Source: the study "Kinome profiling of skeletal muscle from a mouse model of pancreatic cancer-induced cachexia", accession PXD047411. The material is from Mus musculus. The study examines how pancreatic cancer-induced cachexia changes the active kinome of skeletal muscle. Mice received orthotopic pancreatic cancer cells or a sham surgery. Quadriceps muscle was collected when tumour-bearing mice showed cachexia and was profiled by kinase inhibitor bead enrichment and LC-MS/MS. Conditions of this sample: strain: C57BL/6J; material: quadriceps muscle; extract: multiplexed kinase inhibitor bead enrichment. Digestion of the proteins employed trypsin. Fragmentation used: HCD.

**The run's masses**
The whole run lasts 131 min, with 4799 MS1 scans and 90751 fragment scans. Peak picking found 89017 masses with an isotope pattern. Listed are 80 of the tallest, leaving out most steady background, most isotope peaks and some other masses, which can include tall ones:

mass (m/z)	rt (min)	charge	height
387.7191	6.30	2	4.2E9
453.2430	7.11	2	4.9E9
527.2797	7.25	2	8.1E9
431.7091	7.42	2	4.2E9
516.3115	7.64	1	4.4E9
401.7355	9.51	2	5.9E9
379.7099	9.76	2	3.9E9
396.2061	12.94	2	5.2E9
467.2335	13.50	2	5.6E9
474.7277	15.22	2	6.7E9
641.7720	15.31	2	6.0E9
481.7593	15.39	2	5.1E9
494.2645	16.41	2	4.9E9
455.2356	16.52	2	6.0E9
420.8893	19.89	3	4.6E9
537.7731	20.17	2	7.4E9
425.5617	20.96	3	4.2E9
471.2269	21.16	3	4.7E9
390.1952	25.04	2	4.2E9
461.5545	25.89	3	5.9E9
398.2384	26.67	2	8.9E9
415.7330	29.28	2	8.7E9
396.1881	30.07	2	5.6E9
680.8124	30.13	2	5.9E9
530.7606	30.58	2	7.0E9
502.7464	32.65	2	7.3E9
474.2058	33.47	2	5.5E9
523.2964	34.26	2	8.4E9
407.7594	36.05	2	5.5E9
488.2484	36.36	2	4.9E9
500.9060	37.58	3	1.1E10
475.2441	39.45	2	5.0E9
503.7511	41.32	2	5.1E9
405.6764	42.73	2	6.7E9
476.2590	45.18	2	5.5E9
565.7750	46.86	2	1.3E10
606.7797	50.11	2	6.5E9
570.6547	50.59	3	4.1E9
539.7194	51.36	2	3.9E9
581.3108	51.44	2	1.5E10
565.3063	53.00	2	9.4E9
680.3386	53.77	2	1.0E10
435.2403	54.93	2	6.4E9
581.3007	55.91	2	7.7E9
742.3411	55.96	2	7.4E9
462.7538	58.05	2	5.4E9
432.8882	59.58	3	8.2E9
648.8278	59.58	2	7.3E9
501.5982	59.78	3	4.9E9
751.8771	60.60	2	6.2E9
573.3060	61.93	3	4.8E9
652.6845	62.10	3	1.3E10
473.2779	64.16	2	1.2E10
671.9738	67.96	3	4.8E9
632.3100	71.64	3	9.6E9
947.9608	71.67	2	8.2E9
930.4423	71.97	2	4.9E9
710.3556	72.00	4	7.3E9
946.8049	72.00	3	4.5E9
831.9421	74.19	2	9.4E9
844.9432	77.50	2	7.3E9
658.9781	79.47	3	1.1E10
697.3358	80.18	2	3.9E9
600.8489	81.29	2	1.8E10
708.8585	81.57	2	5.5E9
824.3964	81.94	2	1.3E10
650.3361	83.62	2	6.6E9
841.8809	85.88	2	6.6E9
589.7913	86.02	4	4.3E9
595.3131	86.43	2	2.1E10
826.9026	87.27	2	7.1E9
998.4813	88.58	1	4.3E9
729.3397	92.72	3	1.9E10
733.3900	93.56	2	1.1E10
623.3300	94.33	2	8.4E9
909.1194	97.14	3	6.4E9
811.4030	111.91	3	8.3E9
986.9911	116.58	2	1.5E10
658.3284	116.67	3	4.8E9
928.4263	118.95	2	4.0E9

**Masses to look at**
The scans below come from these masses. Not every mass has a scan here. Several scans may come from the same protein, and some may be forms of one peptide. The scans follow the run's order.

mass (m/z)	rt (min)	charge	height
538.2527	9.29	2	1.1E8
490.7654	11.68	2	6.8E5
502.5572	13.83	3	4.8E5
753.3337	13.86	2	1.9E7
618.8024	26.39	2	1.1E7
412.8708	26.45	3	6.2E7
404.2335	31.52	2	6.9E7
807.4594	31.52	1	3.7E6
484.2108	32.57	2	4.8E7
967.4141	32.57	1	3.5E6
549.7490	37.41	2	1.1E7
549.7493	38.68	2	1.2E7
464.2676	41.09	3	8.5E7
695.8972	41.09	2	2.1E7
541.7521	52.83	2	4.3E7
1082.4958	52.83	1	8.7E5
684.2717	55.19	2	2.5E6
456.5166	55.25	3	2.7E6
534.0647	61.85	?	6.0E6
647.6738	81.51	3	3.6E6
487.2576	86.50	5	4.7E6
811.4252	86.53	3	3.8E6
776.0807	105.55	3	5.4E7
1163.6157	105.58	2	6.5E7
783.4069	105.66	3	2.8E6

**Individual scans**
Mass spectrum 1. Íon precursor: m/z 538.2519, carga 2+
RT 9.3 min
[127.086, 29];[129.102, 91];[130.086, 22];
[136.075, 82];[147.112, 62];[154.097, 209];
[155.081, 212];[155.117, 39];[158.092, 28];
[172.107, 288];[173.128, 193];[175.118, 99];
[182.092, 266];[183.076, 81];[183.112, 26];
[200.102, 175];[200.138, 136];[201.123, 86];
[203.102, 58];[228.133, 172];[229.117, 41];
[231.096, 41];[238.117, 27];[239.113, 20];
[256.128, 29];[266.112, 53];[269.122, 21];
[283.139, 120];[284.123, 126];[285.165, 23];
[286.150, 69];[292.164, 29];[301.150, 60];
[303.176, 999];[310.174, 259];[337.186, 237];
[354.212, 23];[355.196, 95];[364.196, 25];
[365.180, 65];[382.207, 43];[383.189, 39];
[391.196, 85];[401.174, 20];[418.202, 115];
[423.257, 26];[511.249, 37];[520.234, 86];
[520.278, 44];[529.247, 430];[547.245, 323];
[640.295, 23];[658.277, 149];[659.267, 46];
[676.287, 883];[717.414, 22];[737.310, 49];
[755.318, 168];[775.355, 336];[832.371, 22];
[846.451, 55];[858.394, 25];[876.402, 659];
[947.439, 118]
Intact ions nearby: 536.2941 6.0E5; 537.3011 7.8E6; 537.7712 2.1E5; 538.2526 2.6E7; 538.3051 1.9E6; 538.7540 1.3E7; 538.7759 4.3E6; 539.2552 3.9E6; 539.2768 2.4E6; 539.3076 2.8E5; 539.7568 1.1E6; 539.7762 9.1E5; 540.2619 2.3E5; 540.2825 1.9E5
Identified fragments:
175.118  y1 +R
303.176  y2 +Q
418.202  y3 +D
547.245  y4 +E
676.287  y5 +E
775.355  y6 +V
876.402  y7 +T
947.439  y8 +A
200.102  b2 +QA
301.150  b3 +T
158.092  y1-NH3
285.165  y2-H2O
286.150  y2-NH3
401.174  y3-NH3
658.277  y5-H2O
858.394  y7-H2O
182.092  b2-H2O
183.076  b2-NH3
283.139  b3-H2O
284.123  b3-NH3
382.207  b4-H2O
383.189  b4-NH3
511.249  b5-H2O
640.295  b6-H2O
755.318  b7-H2O
172.107  a2
529.247  parent-H2O 2+
173.128  internal TV-CO
183.112  internal TV-H2O
201.123  internal TV
229.117  internal VE
Hits:
* QATVEEDQR [0.99]
Source protein: Titin (Ttn, A2ASS6)

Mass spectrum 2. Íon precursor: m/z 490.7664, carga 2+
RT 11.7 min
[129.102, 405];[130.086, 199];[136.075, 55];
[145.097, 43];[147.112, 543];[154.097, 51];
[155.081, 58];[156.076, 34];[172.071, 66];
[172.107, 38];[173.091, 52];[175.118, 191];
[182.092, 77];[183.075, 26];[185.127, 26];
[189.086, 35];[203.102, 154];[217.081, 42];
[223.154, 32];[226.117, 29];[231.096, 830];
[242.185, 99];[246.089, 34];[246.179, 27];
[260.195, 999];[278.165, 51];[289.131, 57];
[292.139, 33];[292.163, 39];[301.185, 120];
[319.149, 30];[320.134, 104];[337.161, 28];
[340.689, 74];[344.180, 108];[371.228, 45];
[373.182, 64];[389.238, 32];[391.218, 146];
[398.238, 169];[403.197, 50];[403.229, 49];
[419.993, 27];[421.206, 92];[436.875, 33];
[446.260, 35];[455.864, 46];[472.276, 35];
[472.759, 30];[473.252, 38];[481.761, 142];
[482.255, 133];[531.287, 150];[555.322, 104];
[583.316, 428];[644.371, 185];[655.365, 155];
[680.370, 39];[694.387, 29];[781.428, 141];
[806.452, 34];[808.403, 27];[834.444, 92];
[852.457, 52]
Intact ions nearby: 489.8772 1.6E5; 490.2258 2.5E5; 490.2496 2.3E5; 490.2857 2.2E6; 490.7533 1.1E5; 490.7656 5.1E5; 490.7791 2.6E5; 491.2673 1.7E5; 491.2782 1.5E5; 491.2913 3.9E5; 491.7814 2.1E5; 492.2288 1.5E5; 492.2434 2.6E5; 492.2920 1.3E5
Identified fragments:
175.118  y1 +R
403.229  y3 +VE
531.287  y4 +Q
644.371  y5 +L
781.428  y6 +H
391.218  y6 2+
337.161  b3 +QAH
182.092  b2-H2O
183.075  b2-NH3
319.149  b3-H2O
320.134  b3-NH3
172.107  a2
481.761  parent-H2O 2+
482.255  parent-NH3 2+
Hits:
* QAHLQVER [0.99]
Source protein: Titin (Ttn, A2ASS6)

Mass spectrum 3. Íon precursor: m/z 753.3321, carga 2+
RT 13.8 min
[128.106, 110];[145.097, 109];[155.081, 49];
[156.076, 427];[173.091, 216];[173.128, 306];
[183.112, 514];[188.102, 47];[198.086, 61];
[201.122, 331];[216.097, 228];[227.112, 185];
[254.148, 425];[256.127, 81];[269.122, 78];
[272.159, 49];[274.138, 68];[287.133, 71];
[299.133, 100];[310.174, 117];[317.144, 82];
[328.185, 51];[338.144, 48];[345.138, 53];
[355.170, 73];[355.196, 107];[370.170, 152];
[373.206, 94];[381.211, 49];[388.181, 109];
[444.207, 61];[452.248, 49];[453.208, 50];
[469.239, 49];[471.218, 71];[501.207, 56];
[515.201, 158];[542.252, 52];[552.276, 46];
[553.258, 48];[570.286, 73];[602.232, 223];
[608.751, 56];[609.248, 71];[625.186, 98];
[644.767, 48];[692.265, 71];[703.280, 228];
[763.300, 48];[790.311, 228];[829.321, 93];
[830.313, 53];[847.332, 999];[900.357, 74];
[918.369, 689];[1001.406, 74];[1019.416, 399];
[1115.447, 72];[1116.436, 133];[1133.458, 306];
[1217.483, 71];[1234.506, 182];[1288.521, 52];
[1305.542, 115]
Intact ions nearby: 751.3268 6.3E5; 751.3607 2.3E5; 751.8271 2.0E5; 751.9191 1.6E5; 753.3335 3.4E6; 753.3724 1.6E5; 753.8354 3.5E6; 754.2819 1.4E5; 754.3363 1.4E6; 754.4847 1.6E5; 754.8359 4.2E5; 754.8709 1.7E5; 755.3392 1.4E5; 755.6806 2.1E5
Identified fragments:
156.076  y1 +H
227.112  y2 +A
355.170  y3 +Q
515.201  y4 +C[Carbamidomethyl]
602.232  y5 +S
703.280  y6 +T
790.311  y7 +S
847.332  y8 +G
918.369  y9 +A
1019.416  y10 +T
1133.458  y11 +N
1234.506  y12 +T
1305.542  y13 +A
201.122  b2 +VT
272.159  b3 +A
373.206  b4 +T
338.144  y3-NH3
829.321  y8-H2O
830.313  y8-NH3
900.357  y9-H2O
1001.406  y10-H2O
501.207  y10-H2O 2+
1115.447  y11-H2O
1116.436  y11-NH3
1217.483  y12-NH3
608.751  y12-H2O 2+
609.248  y12-NH3 2+
1288.521  y13-NH3
644.767  y13-NH3 2+
183.112  b2-H2O
254.148  b3-H2O
355.196  b4-H2O
469.239  b5-H2O
570.286  b6-H2O
173.128  a2
145.097  internal TA-CO
155.081  internal TA-H2O
173.091  internal TA
188.102  internal TN-CO
198.086  internal TN-H2O
216.097  internal TN
256.127  internal TAT-H2O
269.122  internal ATN-H2O
274.138  internal TAT
287.133  internal ATN
299.133  internal TNT-H2O
317.144  internal TNT
388.181  internal TATN
Hits:
* VTATNTAGSTSC[Carbamidomethyl]QAH [0.99]
Source protein: Titin (Ttn, A2ASS6)

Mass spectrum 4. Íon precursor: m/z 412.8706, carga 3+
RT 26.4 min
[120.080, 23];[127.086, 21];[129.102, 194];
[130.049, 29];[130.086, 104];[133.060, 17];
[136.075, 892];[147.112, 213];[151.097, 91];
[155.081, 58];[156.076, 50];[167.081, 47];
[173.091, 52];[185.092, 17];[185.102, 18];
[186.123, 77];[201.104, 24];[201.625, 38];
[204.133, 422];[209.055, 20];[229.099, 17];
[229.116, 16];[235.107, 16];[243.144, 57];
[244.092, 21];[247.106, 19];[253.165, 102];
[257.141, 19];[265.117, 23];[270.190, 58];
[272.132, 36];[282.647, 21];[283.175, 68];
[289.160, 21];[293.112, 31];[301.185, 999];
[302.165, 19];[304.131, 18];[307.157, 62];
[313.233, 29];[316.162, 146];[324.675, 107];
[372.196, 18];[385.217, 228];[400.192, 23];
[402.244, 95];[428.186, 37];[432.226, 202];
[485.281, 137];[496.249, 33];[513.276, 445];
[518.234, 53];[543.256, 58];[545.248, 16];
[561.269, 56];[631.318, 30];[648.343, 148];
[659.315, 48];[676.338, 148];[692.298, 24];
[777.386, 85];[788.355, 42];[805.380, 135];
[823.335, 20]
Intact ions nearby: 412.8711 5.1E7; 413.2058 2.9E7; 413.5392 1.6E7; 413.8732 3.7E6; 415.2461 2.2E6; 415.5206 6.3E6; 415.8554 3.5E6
Identified fragments:
147.112  y1 +K
204.133  y2 +G
301.185  y3 +P
151.097  y3 2+
432.226  y4 +M
561.269  y5 +E
270.190  b2 +IR
385.217  b3 +D
513.276  b4 +Q
257.141  b4 2+
676.338  b5 +Y
805.380  b6 +E
129.102  y1-H2O
130.086  y1-NH3
186.123  y2-H2O
283.175  y3-H2O
543.256  y5-H2O
272.132  y5-H2O 2+
253.165  b2-NH3
127.086  b2-NH3 2+
496.249  b4-NH3
659.315  b5-NH3
788.355  b6-NH3
485.281  a4
648.343  a5
777.386  a6
155.081  internal PG
201.104  internal MP-CO
229.099  internal MP
244.092  internal DQ
265.117  internal YE-CO
293.112  internal YE
400.192  internal RDQ
136.075  imm Y
Hits:
* IRDQYEMPGK [0.99]
Source protein: Titin (Ttn, A2ASS6)

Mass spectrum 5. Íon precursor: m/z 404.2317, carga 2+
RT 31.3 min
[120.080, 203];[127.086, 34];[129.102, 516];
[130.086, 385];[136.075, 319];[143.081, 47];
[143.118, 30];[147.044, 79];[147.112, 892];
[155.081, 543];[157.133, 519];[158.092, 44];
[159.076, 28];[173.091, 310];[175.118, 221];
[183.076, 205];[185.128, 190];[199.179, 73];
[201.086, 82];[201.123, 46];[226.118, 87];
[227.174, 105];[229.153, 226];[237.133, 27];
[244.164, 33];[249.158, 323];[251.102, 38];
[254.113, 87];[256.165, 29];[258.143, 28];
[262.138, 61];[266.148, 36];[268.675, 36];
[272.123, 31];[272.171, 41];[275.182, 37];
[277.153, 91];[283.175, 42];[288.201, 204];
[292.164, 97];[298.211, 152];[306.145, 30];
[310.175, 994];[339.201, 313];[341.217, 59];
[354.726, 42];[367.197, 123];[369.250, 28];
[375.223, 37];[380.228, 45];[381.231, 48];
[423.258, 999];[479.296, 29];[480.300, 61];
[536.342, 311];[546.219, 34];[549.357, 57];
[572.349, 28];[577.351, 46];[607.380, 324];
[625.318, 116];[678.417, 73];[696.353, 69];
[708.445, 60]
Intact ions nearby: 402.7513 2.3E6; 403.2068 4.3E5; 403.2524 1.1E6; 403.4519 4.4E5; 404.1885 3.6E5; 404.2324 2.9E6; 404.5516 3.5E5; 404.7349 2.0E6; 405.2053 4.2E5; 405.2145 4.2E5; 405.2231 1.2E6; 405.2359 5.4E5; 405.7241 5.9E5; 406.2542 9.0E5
Identified fragments:
147.112  y1 +K
310.175  y2 +Y
423.258  y3 +L
536.342  y4 +I
268.675  y4 2+
607.380  y5 +A
678.417  y6 +A
201.086  b2 +EA
272.123  b3 +A
129.102  y1-H2O
130.086  y1-NH3
292.164  y2-H2O
183.076  b2-H2O
254.113  b3-H2O
367.197  b4-H2O
173.091  a2
143.081  internal AA
157.133  internal AI-CO
185.128  internal AI
199.179  internal IL-CO
227.174  internal IL
249.158  internal LY-CO
256.165  internal AAI
277.153  internal LY
298.211  internal AIL
369.250  internal AAIL
136.075  imm Y
Hits:
* EAAILYK [0.99]
Source protein: Titin (Ttn, A2ASS6)

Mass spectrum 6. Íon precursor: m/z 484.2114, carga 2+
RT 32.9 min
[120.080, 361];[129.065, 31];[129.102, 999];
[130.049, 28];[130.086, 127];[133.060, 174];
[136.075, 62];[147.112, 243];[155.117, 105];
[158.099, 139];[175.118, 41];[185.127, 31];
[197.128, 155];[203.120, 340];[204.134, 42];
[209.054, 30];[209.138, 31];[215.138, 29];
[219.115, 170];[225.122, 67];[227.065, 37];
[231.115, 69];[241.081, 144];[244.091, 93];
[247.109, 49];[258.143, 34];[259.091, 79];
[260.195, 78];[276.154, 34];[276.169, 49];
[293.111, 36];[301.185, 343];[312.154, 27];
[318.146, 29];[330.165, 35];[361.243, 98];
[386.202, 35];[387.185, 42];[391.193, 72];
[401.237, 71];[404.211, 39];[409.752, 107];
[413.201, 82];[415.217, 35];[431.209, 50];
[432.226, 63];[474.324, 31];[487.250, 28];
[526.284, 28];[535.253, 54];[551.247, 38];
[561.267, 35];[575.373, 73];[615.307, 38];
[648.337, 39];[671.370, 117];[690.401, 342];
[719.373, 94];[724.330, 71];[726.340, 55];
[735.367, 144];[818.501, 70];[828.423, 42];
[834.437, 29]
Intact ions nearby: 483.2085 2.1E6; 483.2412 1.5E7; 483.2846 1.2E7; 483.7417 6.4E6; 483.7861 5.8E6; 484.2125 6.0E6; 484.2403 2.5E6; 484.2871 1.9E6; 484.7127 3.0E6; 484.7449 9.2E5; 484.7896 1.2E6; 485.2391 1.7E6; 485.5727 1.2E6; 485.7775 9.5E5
Against scan 4, the neutral mass is about 269.18 Da lighter. Shared peaks include scan 4's y1, y2, y3, y4 and y5. Shifted by that mass: that scan's b4 to 244.091 (b2 here).
Identified fragments:
147.112  y1 +K
204.134  y2 +G
301.185  y3 +P
432.226  y4 +M
561.267  y5 +E
724.330  y6 +Y
244.091  b2 +DQ
129.102  y1-H2O
130.086  y1-NH3
227.065  b2-NH3
136.075  imm Y
Hits:
* DQYEMPGK [0.99]
Source protein: Titin (Ttn, A2ASS6)
Probably mixed in: M[Oxidation]VALMQEK/2 at m/z 483.24, with b2 247.109, y2 276.154, b3 318.146, y3 404.211, y4 535.253, y5 648.337, y6 719.373

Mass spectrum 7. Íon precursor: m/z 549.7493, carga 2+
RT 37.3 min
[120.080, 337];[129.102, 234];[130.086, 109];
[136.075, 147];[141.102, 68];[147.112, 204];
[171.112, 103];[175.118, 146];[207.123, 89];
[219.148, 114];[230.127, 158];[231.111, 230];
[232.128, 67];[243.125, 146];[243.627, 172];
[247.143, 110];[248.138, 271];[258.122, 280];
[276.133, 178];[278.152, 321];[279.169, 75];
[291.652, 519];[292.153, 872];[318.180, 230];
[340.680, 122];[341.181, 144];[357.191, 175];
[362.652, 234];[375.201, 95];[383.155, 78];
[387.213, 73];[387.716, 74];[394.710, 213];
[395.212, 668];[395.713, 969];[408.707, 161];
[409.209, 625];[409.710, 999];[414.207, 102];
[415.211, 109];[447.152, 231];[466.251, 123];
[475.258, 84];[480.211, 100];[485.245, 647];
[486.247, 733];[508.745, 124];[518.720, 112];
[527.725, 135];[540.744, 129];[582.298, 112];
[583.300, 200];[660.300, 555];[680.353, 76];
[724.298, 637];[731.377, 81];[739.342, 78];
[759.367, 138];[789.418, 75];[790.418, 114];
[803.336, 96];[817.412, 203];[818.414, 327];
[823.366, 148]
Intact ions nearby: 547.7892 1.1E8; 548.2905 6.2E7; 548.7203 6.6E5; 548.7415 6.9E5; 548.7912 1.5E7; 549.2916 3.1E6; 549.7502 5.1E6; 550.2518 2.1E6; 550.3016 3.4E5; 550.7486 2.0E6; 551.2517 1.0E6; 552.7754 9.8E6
Identified fragments:
147.112  y1 +K
278.152  y2 +M
480.211  y4 +SD
724.298  y6 +PM[Oxidation]
362.652  y6 2+
823.366  y7 +V
276.133  b2 +QF
375.201  b3 +V
129.102  y1-H2O
130.086  y1-NH3
660.300  y6-CH4SO
759.367  y7-CH4SO
258.122  b2-H2O
357.191  b3-H2O
803.336  b7-H2O
248.138  a2
540.744  parent-H2O 2+
447.152  internal PM[Oxidation]SD
120.080  imm F
Hits:
* QFVPM[Oxidation]SDMK [0.99]
Source protein: Titin (Ttn, A2ASS6)

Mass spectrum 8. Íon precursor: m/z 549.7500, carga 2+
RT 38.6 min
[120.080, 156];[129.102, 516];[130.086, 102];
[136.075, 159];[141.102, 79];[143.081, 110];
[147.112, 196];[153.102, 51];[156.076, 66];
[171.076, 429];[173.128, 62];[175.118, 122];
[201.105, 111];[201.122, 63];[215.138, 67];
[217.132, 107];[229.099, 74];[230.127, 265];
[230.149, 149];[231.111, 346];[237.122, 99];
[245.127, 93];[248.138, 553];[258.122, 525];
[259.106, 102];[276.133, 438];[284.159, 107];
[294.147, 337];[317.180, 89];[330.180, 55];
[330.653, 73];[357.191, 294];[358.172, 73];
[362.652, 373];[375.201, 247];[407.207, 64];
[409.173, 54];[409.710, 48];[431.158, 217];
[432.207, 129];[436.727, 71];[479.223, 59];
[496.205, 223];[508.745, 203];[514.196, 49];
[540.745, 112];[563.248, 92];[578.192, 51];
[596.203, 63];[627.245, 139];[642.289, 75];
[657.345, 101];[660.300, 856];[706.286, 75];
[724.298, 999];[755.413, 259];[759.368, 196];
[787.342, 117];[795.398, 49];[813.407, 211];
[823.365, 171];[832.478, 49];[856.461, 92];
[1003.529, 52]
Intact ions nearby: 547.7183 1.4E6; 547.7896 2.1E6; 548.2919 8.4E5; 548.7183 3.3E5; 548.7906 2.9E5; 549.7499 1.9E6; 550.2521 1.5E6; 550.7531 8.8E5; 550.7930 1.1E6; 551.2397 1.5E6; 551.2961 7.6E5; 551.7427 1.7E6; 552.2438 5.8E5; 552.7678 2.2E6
Same precursor as scan 7. A modification may sit on another residue here, which would move the fragments between the two sites. Recurring here: scan 7's b2, b3, y1, y6, y6 2+ and y7.
Identified fragments:
147.112  y1 +K
294.147  y2 +M[Oxidation]
409.173  y3 +D
496.205  y4 +S
627.245  y5 +M
724.298  y6 +P
362.652  y6 2+
823.365  y7 +V
276.133  b2 +QF
375.201  b3 +V
129.102  y1-H2O
130.086  y1-NH3
230.149  y2-CH4SO
432.207  y4-CH4SO
563.248  y5-CH4SO
660.300  y6-CH4SO
706.286  y6-H2O
330.653  y6-CH4SO 2+
759.368  y7-CH4SO
258.122  b2-H2O
259.106  b2-NH3
357.191  b3-H2O
358.172  b3-NH3
787.342  b7-H2O
248.138  a2
540.745  parent-H2O 2+
201.105  internal PM-CO
229.099  internal PM
431.158  internal PMSD
578.192  internal PMSDM[Oxidation]
120.080  imm F
Hits:
* QFVPMSDM[Oxidation]K [0.99]
Source protein: Titin (Ttn, A2ASS6)

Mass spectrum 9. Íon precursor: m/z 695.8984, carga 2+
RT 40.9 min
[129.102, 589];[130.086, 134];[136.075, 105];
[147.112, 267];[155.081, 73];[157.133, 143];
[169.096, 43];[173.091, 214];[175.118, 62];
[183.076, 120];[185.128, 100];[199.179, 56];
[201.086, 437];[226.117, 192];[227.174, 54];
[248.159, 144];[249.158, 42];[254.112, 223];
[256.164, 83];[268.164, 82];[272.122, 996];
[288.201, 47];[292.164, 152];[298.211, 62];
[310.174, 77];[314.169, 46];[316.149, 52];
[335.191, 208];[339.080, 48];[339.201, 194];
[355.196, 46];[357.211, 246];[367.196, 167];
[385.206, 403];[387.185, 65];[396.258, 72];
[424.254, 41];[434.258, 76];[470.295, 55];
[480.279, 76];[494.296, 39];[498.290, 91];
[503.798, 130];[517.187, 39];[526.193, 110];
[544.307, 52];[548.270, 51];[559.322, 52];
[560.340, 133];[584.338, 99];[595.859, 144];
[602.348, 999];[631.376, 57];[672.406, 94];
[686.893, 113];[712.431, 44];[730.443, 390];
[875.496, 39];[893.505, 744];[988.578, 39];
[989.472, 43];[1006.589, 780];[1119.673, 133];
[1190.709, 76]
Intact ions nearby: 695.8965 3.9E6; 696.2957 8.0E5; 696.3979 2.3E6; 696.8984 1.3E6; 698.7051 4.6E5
Relative to scan 5, the neutral mass is about 583.33 Da heavier. Shared peaks include that scan's b2, b3 and y1. Moved by the same mass, divided by the ion's charge: scan 5's y2 to 893.505 (y8 here), y3 to 1006.589 (y9 here), y4 to 1119.673 (y10 here), y4 2+ to 560.340 (y10 2+ here), y5 to 1190.709 (y11 here).
Identified fragments:
147.112  y1 +K
248.159  y2 +T
335.191  y3 +S
434.258  y4 +V
602.348  y6 +PA
730.443  y7 +K
893.505  y8 +Y
1006.589  y9 +L
503.798  y9 2+
1119.673  y10 +I
560.340  y10 2+
1190.709  y11 +A
595.859  y11 2+
631.376  y12 2+ +A
201.086  b2 +EA
272.122  b3 +A
385.206  b4 +I
498.290  b5 +L
129.102  y1-H2O
130.086  y1-NH3
584.338  y6-H2O
712.431  y7-H2O
357.211  y7-NH3 2+
875.496  y8-H2O
988.578  y9-H2O
183.076  b2-H2O
254.112  b3-H2O
367.196  b4-H2O
480.279  b5-H2O
173.091  a2
470.295  a5
686.893  parent-H2O 2+
157.133  internal AI-CO
169.096  internal PA
185.128  internal AI
199.179  internal IL-CO
227.174  internal IL
256.164  internal AAI
268.164  internal PAV
292.164  internal YK
298.211  internal AIL
355.196  internal PAVS
396.258  internal KPAV
136.075  imm Y
Hits:
* EAAILYKPAVSTK [0.99]
Source protein: Titin (Ttn, A2ASS6)

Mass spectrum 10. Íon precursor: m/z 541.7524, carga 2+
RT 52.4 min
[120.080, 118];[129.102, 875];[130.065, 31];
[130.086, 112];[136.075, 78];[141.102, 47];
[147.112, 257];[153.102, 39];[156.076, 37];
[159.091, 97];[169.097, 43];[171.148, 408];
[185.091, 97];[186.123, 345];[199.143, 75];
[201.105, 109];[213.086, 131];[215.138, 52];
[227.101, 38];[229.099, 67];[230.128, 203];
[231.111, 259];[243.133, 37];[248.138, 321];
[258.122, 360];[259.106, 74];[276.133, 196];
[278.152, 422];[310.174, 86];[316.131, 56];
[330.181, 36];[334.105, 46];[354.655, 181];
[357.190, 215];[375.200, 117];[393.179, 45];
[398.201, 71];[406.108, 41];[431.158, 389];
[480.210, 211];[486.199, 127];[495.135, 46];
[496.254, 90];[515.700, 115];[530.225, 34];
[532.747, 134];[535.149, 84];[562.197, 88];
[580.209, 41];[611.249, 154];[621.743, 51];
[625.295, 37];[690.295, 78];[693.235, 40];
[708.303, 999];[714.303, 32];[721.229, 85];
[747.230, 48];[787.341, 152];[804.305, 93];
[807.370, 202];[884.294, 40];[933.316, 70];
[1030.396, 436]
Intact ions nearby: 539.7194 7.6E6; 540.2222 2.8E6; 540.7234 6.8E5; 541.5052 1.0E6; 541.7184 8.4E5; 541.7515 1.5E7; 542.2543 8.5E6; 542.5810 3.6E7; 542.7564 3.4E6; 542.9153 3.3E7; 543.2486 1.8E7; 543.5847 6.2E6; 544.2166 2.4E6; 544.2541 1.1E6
Compared with scan 7, this peptide measures about 15.99 Da lighter. Recurring here: that scan's b2, b3, y1, y2 and y4. Moved by the same mass, divided by the ion's charge: scan 7's y6 to 708.303, y6 2+ to 354.655, y7 to 807.370.
Identified fragments:
147.112  y1 +K
278.152  y2 +M
393.179  y3 +D
480.210  y4 +S
611.249  y5 +M
708.303  y6 +P
354.655  y6 2+
807.370  y7 +V
276.133  b2 +QF
375.200  b3 +V
129.102  y1-H2O
130.086  y1-NH3
690.295  y6-H2O
258.122  b2-H2O
259.106  b2-NH3
357.190  b3-H2O
787.341  b7-H2O
248.138  a2
532.747  parent-H2O 2+
201.105  internal PM-CO
229.099  internal PM
316.131  internal PMS
334.105  internal MSD
431.158  internal PMSD
562.197  internal PMSDM
120.080  imm F
Hits:
* QFVPMSDMK [0.99]
Source protein: Titin (Ttn, A2ASS6)

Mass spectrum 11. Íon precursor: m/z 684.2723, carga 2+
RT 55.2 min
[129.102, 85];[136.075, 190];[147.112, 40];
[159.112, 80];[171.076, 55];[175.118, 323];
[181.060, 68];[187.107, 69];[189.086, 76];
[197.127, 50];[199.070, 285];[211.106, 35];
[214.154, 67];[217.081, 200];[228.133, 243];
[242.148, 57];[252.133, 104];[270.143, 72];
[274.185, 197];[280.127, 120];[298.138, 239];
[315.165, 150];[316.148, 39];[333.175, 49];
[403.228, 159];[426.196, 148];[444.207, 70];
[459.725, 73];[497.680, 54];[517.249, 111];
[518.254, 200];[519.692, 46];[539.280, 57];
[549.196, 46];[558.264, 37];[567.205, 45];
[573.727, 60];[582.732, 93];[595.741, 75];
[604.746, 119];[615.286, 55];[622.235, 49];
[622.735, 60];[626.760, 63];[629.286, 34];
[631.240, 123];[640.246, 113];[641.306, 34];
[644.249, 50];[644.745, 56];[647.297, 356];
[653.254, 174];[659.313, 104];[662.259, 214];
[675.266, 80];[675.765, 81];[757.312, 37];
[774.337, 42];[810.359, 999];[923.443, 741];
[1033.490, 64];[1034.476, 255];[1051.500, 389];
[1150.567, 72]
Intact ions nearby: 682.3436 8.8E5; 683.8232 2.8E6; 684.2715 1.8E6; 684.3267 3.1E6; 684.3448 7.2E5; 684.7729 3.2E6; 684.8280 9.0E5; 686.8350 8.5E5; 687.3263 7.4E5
Identified fragments:
175.118  y1 +R
558.264  y4 +GYY
659.313  y5 +T
774.337  y6 +D
519.692  y8 2+ +PE[Cation:Ca]
626.760  y10 2+ +TL
217.081  b2 +DT
641.306  y5-H2O
757.312  y6-NH3
199.070  b2-H2O
189.086  a2
675.266  parent-H2O 2+
675.765  parent-NH3 2+
136.075  imm Y
Hits:
* DTLPEDTGYYR with a calcium ion in place of two protons (+37.947 Da) (unlocalised) [0.90]
Source protein: Titin (Ttn, A2ASS6)

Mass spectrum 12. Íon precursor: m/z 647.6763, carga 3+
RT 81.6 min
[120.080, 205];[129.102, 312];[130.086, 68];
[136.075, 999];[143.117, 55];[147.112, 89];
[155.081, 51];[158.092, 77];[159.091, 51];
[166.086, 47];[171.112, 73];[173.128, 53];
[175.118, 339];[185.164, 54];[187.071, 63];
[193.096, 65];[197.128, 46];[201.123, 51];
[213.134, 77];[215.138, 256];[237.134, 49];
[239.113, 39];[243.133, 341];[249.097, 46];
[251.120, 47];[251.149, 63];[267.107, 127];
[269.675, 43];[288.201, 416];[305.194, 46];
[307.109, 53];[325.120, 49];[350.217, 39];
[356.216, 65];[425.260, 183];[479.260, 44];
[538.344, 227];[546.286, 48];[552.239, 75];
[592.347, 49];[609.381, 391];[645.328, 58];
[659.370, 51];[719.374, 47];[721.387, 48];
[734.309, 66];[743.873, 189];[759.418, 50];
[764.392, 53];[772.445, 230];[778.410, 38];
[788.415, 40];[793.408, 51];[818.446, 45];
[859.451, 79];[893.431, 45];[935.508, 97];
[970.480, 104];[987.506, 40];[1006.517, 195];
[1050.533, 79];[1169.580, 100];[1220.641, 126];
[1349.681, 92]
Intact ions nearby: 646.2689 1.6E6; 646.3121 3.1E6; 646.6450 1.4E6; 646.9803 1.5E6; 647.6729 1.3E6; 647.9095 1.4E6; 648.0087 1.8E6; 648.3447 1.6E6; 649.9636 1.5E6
Identified fragments:
175.118  y1 +R
288.201  y2 +I
425.260  y3 +H
213.134  y3 2+
538.344  y4 +L
269.675  y4 2+
609.381  y5 +A
305.194  y5 2+
772.445  y6 +Y
935.508  y7 +Y
1050.533  y8 +D
1220.641  y10 +GL
1349.681  y11 +E
743.873  y12 2+ +H
793.408  y13 2+ +V
243.133  b2 +IE
356.216  b3 +I
592.347  b5 +VH
721.387  b6 +E
778.410  b7 +G
1006.517  b9 +LD
1169.580  b10 +Y
158.092  y1-NH3
215.138  a2
143.117  internal GL-CO
171.112  internal GL
187.071  internal EG
237.134  internal VH
239.113  internal HE-CO
249.097  internal HE-H2O
251.149  internal LH
267.107  internal HE
350.217  internal IVH
479.260  internal EIVH
136.075  imm Y
Hits:
* IEIVHEGLDYYALHIR [0.99]
Source protein: Titin (Ttn, A2ASS6)

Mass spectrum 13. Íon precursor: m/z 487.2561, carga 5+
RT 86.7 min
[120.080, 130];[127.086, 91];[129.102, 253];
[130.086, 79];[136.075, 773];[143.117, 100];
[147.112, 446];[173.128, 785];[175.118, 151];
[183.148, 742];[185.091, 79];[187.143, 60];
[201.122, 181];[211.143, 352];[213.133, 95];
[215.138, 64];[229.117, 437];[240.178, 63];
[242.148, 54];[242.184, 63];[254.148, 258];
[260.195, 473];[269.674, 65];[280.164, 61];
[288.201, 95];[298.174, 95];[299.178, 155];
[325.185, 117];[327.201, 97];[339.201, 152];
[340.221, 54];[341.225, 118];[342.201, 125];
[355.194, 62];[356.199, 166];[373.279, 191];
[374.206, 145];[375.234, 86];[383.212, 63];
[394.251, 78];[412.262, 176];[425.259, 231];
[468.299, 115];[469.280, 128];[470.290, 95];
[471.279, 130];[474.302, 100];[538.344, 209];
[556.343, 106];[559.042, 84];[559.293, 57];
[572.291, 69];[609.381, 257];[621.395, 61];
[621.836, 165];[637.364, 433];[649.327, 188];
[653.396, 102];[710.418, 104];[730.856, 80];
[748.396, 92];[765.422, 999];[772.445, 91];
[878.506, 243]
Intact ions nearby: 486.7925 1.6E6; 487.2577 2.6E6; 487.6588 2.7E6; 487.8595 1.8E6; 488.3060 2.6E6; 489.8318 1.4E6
Against scan 12, this peptide measures about 491.24 Da heavier. The peaks in common include that scan's y1, y2, y3, y3 2+, y4, y4 2+, y5 and y6.
Identified fragments:
175.118  y1 +R
288.201  y2 +I
425.259  y3 +H
213.133  y3 2+
538.344  y4 +L
269.674  y4 2+
609.381  y5 +A
772.445  y6 +Y
201.122  b2 +SL
355.194  b4 +GP
173.128  a2
327.201  a4
342.201  internal EIV
136.075  imm Y
Hits:
* SLGPHIEIVHEGLDYYALHIR [0.90]
Source protein: Titin (Ttn, A2ASS6)

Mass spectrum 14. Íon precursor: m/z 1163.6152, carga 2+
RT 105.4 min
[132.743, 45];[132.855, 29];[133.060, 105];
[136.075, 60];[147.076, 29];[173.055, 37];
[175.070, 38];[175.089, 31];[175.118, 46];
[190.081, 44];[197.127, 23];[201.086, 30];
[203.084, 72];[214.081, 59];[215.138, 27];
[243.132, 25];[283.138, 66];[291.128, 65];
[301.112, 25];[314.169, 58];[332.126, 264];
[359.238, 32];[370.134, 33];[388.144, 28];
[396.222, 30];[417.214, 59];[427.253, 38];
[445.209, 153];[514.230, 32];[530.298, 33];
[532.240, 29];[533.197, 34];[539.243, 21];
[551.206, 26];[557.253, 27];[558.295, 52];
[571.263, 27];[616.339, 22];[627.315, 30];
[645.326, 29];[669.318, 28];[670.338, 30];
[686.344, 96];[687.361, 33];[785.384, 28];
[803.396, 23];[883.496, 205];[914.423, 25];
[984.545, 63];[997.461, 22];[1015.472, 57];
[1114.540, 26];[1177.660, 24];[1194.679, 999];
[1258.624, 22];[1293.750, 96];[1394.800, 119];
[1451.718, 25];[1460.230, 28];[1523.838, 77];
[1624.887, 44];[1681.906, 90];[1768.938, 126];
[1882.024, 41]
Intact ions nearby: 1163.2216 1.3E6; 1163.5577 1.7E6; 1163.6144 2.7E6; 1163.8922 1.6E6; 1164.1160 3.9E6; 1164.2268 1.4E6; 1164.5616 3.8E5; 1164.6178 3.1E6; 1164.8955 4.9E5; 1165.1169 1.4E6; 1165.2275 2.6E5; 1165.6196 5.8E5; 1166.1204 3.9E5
Identified fragments:
175.118  y1 +R
359.238  y3 +AL
616.339  y5 +QE
883.496  y8 +PVA
984.545  y9 +T
1194.679  y11 +PL
1293.750  y12 +V
1394.800  y13 +T
1523.838  y14 +E
1624.887  y15 +T
1681.906  y16 +G
1768.938  y17 +S
1882.024  y18 +L
203.084  b2 +MA
332.126  b3 +E
445.209  b4 +I
558.295  b5 +L
645.326  b6 +S
803.396  b8 +GT
1177.660  y11-NH3
627.315  b6-H2O
785.384  b8-H2O
914.423  b9-H2O
1015.472  b10-H2O
1114.540  b11-H2O
175.089  a2
417.214  a4
530.298  a5
197.127  internal VP
201.086  internal AE
215.138  internal LT
243.132  internal EI
314.169  internal AEI
396.222  internal PVAQ
427.253  internal AEIL
Hits:
* MAEILSGTETVPLTPVAQEALR [0.99]
Source protein: Titin (Ttn, A2ASS6)

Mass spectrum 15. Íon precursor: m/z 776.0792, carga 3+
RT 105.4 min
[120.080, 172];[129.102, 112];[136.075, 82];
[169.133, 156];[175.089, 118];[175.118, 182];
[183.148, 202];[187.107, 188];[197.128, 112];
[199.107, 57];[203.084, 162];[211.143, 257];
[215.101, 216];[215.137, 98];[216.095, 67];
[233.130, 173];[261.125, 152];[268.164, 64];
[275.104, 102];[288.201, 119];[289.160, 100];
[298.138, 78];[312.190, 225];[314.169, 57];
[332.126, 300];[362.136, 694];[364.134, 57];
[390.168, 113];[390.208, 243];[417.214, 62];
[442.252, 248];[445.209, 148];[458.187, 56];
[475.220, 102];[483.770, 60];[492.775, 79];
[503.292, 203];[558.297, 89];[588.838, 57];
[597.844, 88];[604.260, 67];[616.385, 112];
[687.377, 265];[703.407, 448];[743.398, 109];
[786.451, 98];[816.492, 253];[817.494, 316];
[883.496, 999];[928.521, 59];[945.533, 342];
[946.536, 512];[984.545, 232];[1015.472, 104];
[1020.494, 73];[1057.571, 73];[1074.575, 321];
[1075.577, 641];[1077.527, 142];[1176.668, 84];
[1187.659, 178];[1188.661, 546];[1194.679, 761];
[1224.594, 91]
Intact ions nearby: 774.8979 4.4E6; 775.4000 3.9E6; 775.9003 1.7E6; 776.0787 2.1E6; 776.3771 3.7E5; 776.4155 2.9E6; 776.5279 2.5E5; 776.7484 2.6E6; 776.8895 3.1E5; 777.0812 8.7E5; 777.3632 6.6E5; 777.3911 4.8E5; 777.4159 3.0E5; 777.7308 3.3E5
The same neutral mass as scan 14, in a different charge state and at about the same time. Recurring here: scan 14's b2, b3, b4, b5, y1, y8, y9 and y11.
Identified fragments:
175.118  y1 +R
288.201  y2 +L
687.377  y6
786.451  y7 +V
883.496  y8 +P
442.252  y8 2+
984.545  y9 +T
492.775  y9 2+
1194.679  y11 +PL
597.844  y11 2+
203.084  b2 +MA
332.126  b3 +E
445.209  b4 +I
558.297  b5 +L
483.770  y9-H2O 2+
1176.668  y11-H2O
588.838  y11-H2O 2+
1015.472  b10-H2O
175.089  a2
417.214  a4
268.164  internal PVA
312.190  internal PLT
314.169  internal AEI
Hits:
* MAEILSGTETVPLTPVAQEALR [0.99]
Source protein: Titin (Ttn, A2ASS6)
Probably mixed in: DVM[Oxidation]LEELSLLTNR/2 at m/z 774.90, with b2 215.101, y2 289.160, b3 362.136, y3 390.208, b4 475.220, y4 503.292, b5 604.260, y6 703.407, y7 816.492, y8 945.533, y9 1074.575, y10 1187.659

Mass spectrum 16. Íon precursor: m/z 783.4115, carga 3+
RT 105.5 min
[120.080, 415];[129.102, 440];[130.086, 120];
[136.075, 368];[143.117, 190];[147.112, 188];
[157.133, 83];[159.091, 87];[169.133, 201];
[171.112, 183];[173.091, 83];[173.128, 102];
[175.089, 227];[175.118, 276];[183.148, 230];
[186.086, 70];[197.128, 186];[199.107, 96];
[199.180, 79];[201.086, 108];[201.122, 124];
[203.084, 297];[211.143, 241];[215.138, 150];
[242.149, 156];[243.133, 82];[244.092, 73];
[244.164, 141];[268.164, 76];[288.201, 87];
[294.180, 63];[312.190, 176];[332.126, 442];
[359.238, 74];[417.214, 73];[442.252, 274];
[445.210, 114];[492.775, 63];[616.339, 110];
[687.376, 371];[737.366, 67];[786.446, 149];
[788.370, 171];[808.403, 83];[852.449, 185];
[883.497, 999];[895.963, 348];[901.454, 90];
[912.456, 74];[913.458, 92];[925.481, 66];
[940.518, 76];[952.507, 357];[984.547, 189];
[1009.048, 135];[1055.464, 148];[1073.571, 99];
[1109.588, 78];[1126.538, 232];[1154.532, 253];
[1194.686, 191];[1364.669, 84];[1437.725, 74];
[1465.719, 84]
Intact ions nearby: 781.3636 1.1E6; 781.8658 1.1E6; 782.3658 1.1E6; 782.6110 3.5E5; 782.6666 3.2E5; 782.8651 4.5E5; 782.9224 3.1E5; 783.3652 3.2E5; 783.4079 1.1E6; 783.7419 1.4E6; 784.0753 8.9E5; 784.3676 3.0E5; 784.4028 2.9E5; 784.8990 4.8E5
Relative to scan 14, this peptide measures about 22.00 Da heavier. The peaks in common include that scan's b3, b4, y1, y3, y5, y8, y9 and y11.
Identified fragments:
175.118  y1 +R
288.201  y2 +L
359.238  y3 +A
616.339  y5 +QE
687.376  y6 +A
786.446  y7 +V
883.497  y8 +P
442.252  y8 2+
984.547  y9 +T
492.775  y9 2+
1194.686  y11 +PL
852.449  y16 2+
895.963  y17 2+ +S
952.507  y18 2+ +L
1009.048  y19 2+ +I
1073.571  y20 2+ +E
203.084  b2 +MA
332.126  b3 +E
445.210  b4 +I
1055.464  b10
1154.532  b11 +V
1364.669  b13 +PL
1465.719  b14 +T
175.089  a2
417.214  a4
1126.538  a11
1437.725  a14
143.117  internal VA-CO
169.133  internal VP-CO
171.112  internal VA
173.091  internal AE-CO
173.128  internal LS-CO
183.148  internal PL-CO
197.128  internal VP
199.107  internal TP
201.086  internal AE
201.122  internal LS
211.143  internal PL
215.138  internal LT
243.133  internal EI
268.164  internal PVA
294.180  internal PLT-H2O
312.190  internal PLT
Hits:
* MAEILSGTETVPLTPVAQEALR, carrying a sodium ion in place of a proton (+21.982 Da) at an undetermined site [0.90]
Source protein: Titin (Ttn, A2ASS6)

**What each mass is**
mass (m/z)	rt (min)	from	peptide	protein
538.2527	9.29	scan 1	QATVEEDQR	Ttn
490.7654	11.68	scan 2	QAHLQVER	Ttn
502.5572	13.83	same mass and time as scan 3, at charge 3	VTATNTAGSTSC[Carbamidomethyl]QAH	Ttn
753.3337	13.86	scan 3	VTATNTAGSTSC[Carbamidomethyl]QAH	Ttn
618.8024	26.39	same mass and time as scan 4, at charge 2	IRDQYEMPGK	Ttn
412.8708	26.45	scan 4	IRDQYEMPGK	Ttn
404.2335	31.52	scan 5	EAAILYK	Ttn
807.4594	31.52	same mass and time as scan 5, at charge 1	EAAILYK	Ttn
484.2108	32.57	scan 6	DQYEMPGK	Ttn
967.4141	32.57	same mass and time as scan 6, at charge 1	DQYEMPGK	Ttn
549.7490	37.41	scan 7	QFVPM[Oxidation]SDMK	Ttn
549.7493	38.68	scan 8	QFVPMSDM[Oxidation]K	Ttn
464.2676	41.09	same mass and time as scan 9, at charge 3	EAAILYKPAVSTK	Ttn
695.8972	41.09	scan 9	EAAILYKPAVSTK	Ttn
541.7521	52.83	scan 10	QFVPMSDMK	Ttn
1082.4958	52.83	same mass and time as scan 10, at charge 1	QFVPMSDMK	Ttn
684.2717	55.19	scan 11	DTLPEDTGYYR, carrying a calcium ion in place of two protons (+37.947 Da) at an undetermined site	Ttn
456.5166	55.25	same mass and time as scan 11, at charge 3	DTLPEDTGYYR with a calcium ion in place of two protons (+37.947 Da) (unlocalised)	Ttn
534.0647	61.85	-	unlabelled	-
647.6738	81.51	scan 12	IEIVHEGLDYYALHIR	Ttn
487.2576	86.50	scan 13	SLGPHIEIVHEGLDYYALHIR	Ttn
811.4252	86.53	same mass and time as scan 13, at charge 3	SLGPHIEIVHEGLDYYALHIR	Ttn
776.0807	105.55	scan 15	MAEILSGTETVPLTPVAQEALR	Ttn
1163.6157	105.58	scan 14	MAEILSGTETVPLTPVAQEALR	Ttn
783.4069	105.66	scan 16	MAEILSGTETVPLTPVAQEALR with a sodium ion in place of a proton (+21.982 Da) (unlocalised)	Ttn

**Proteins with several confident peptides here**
- Scans 1, 2, 3, 4, 5, 6, 7, 8, 9, 10, 11, 12, 13, 14, 15 and 16: 12 peptides of Titin (Ttn, A2ASS6). These scans cover residues 33624-33675, 33703-33737, 33770-33778, 33781-33789 and 33794-33803 of its 35213 residues.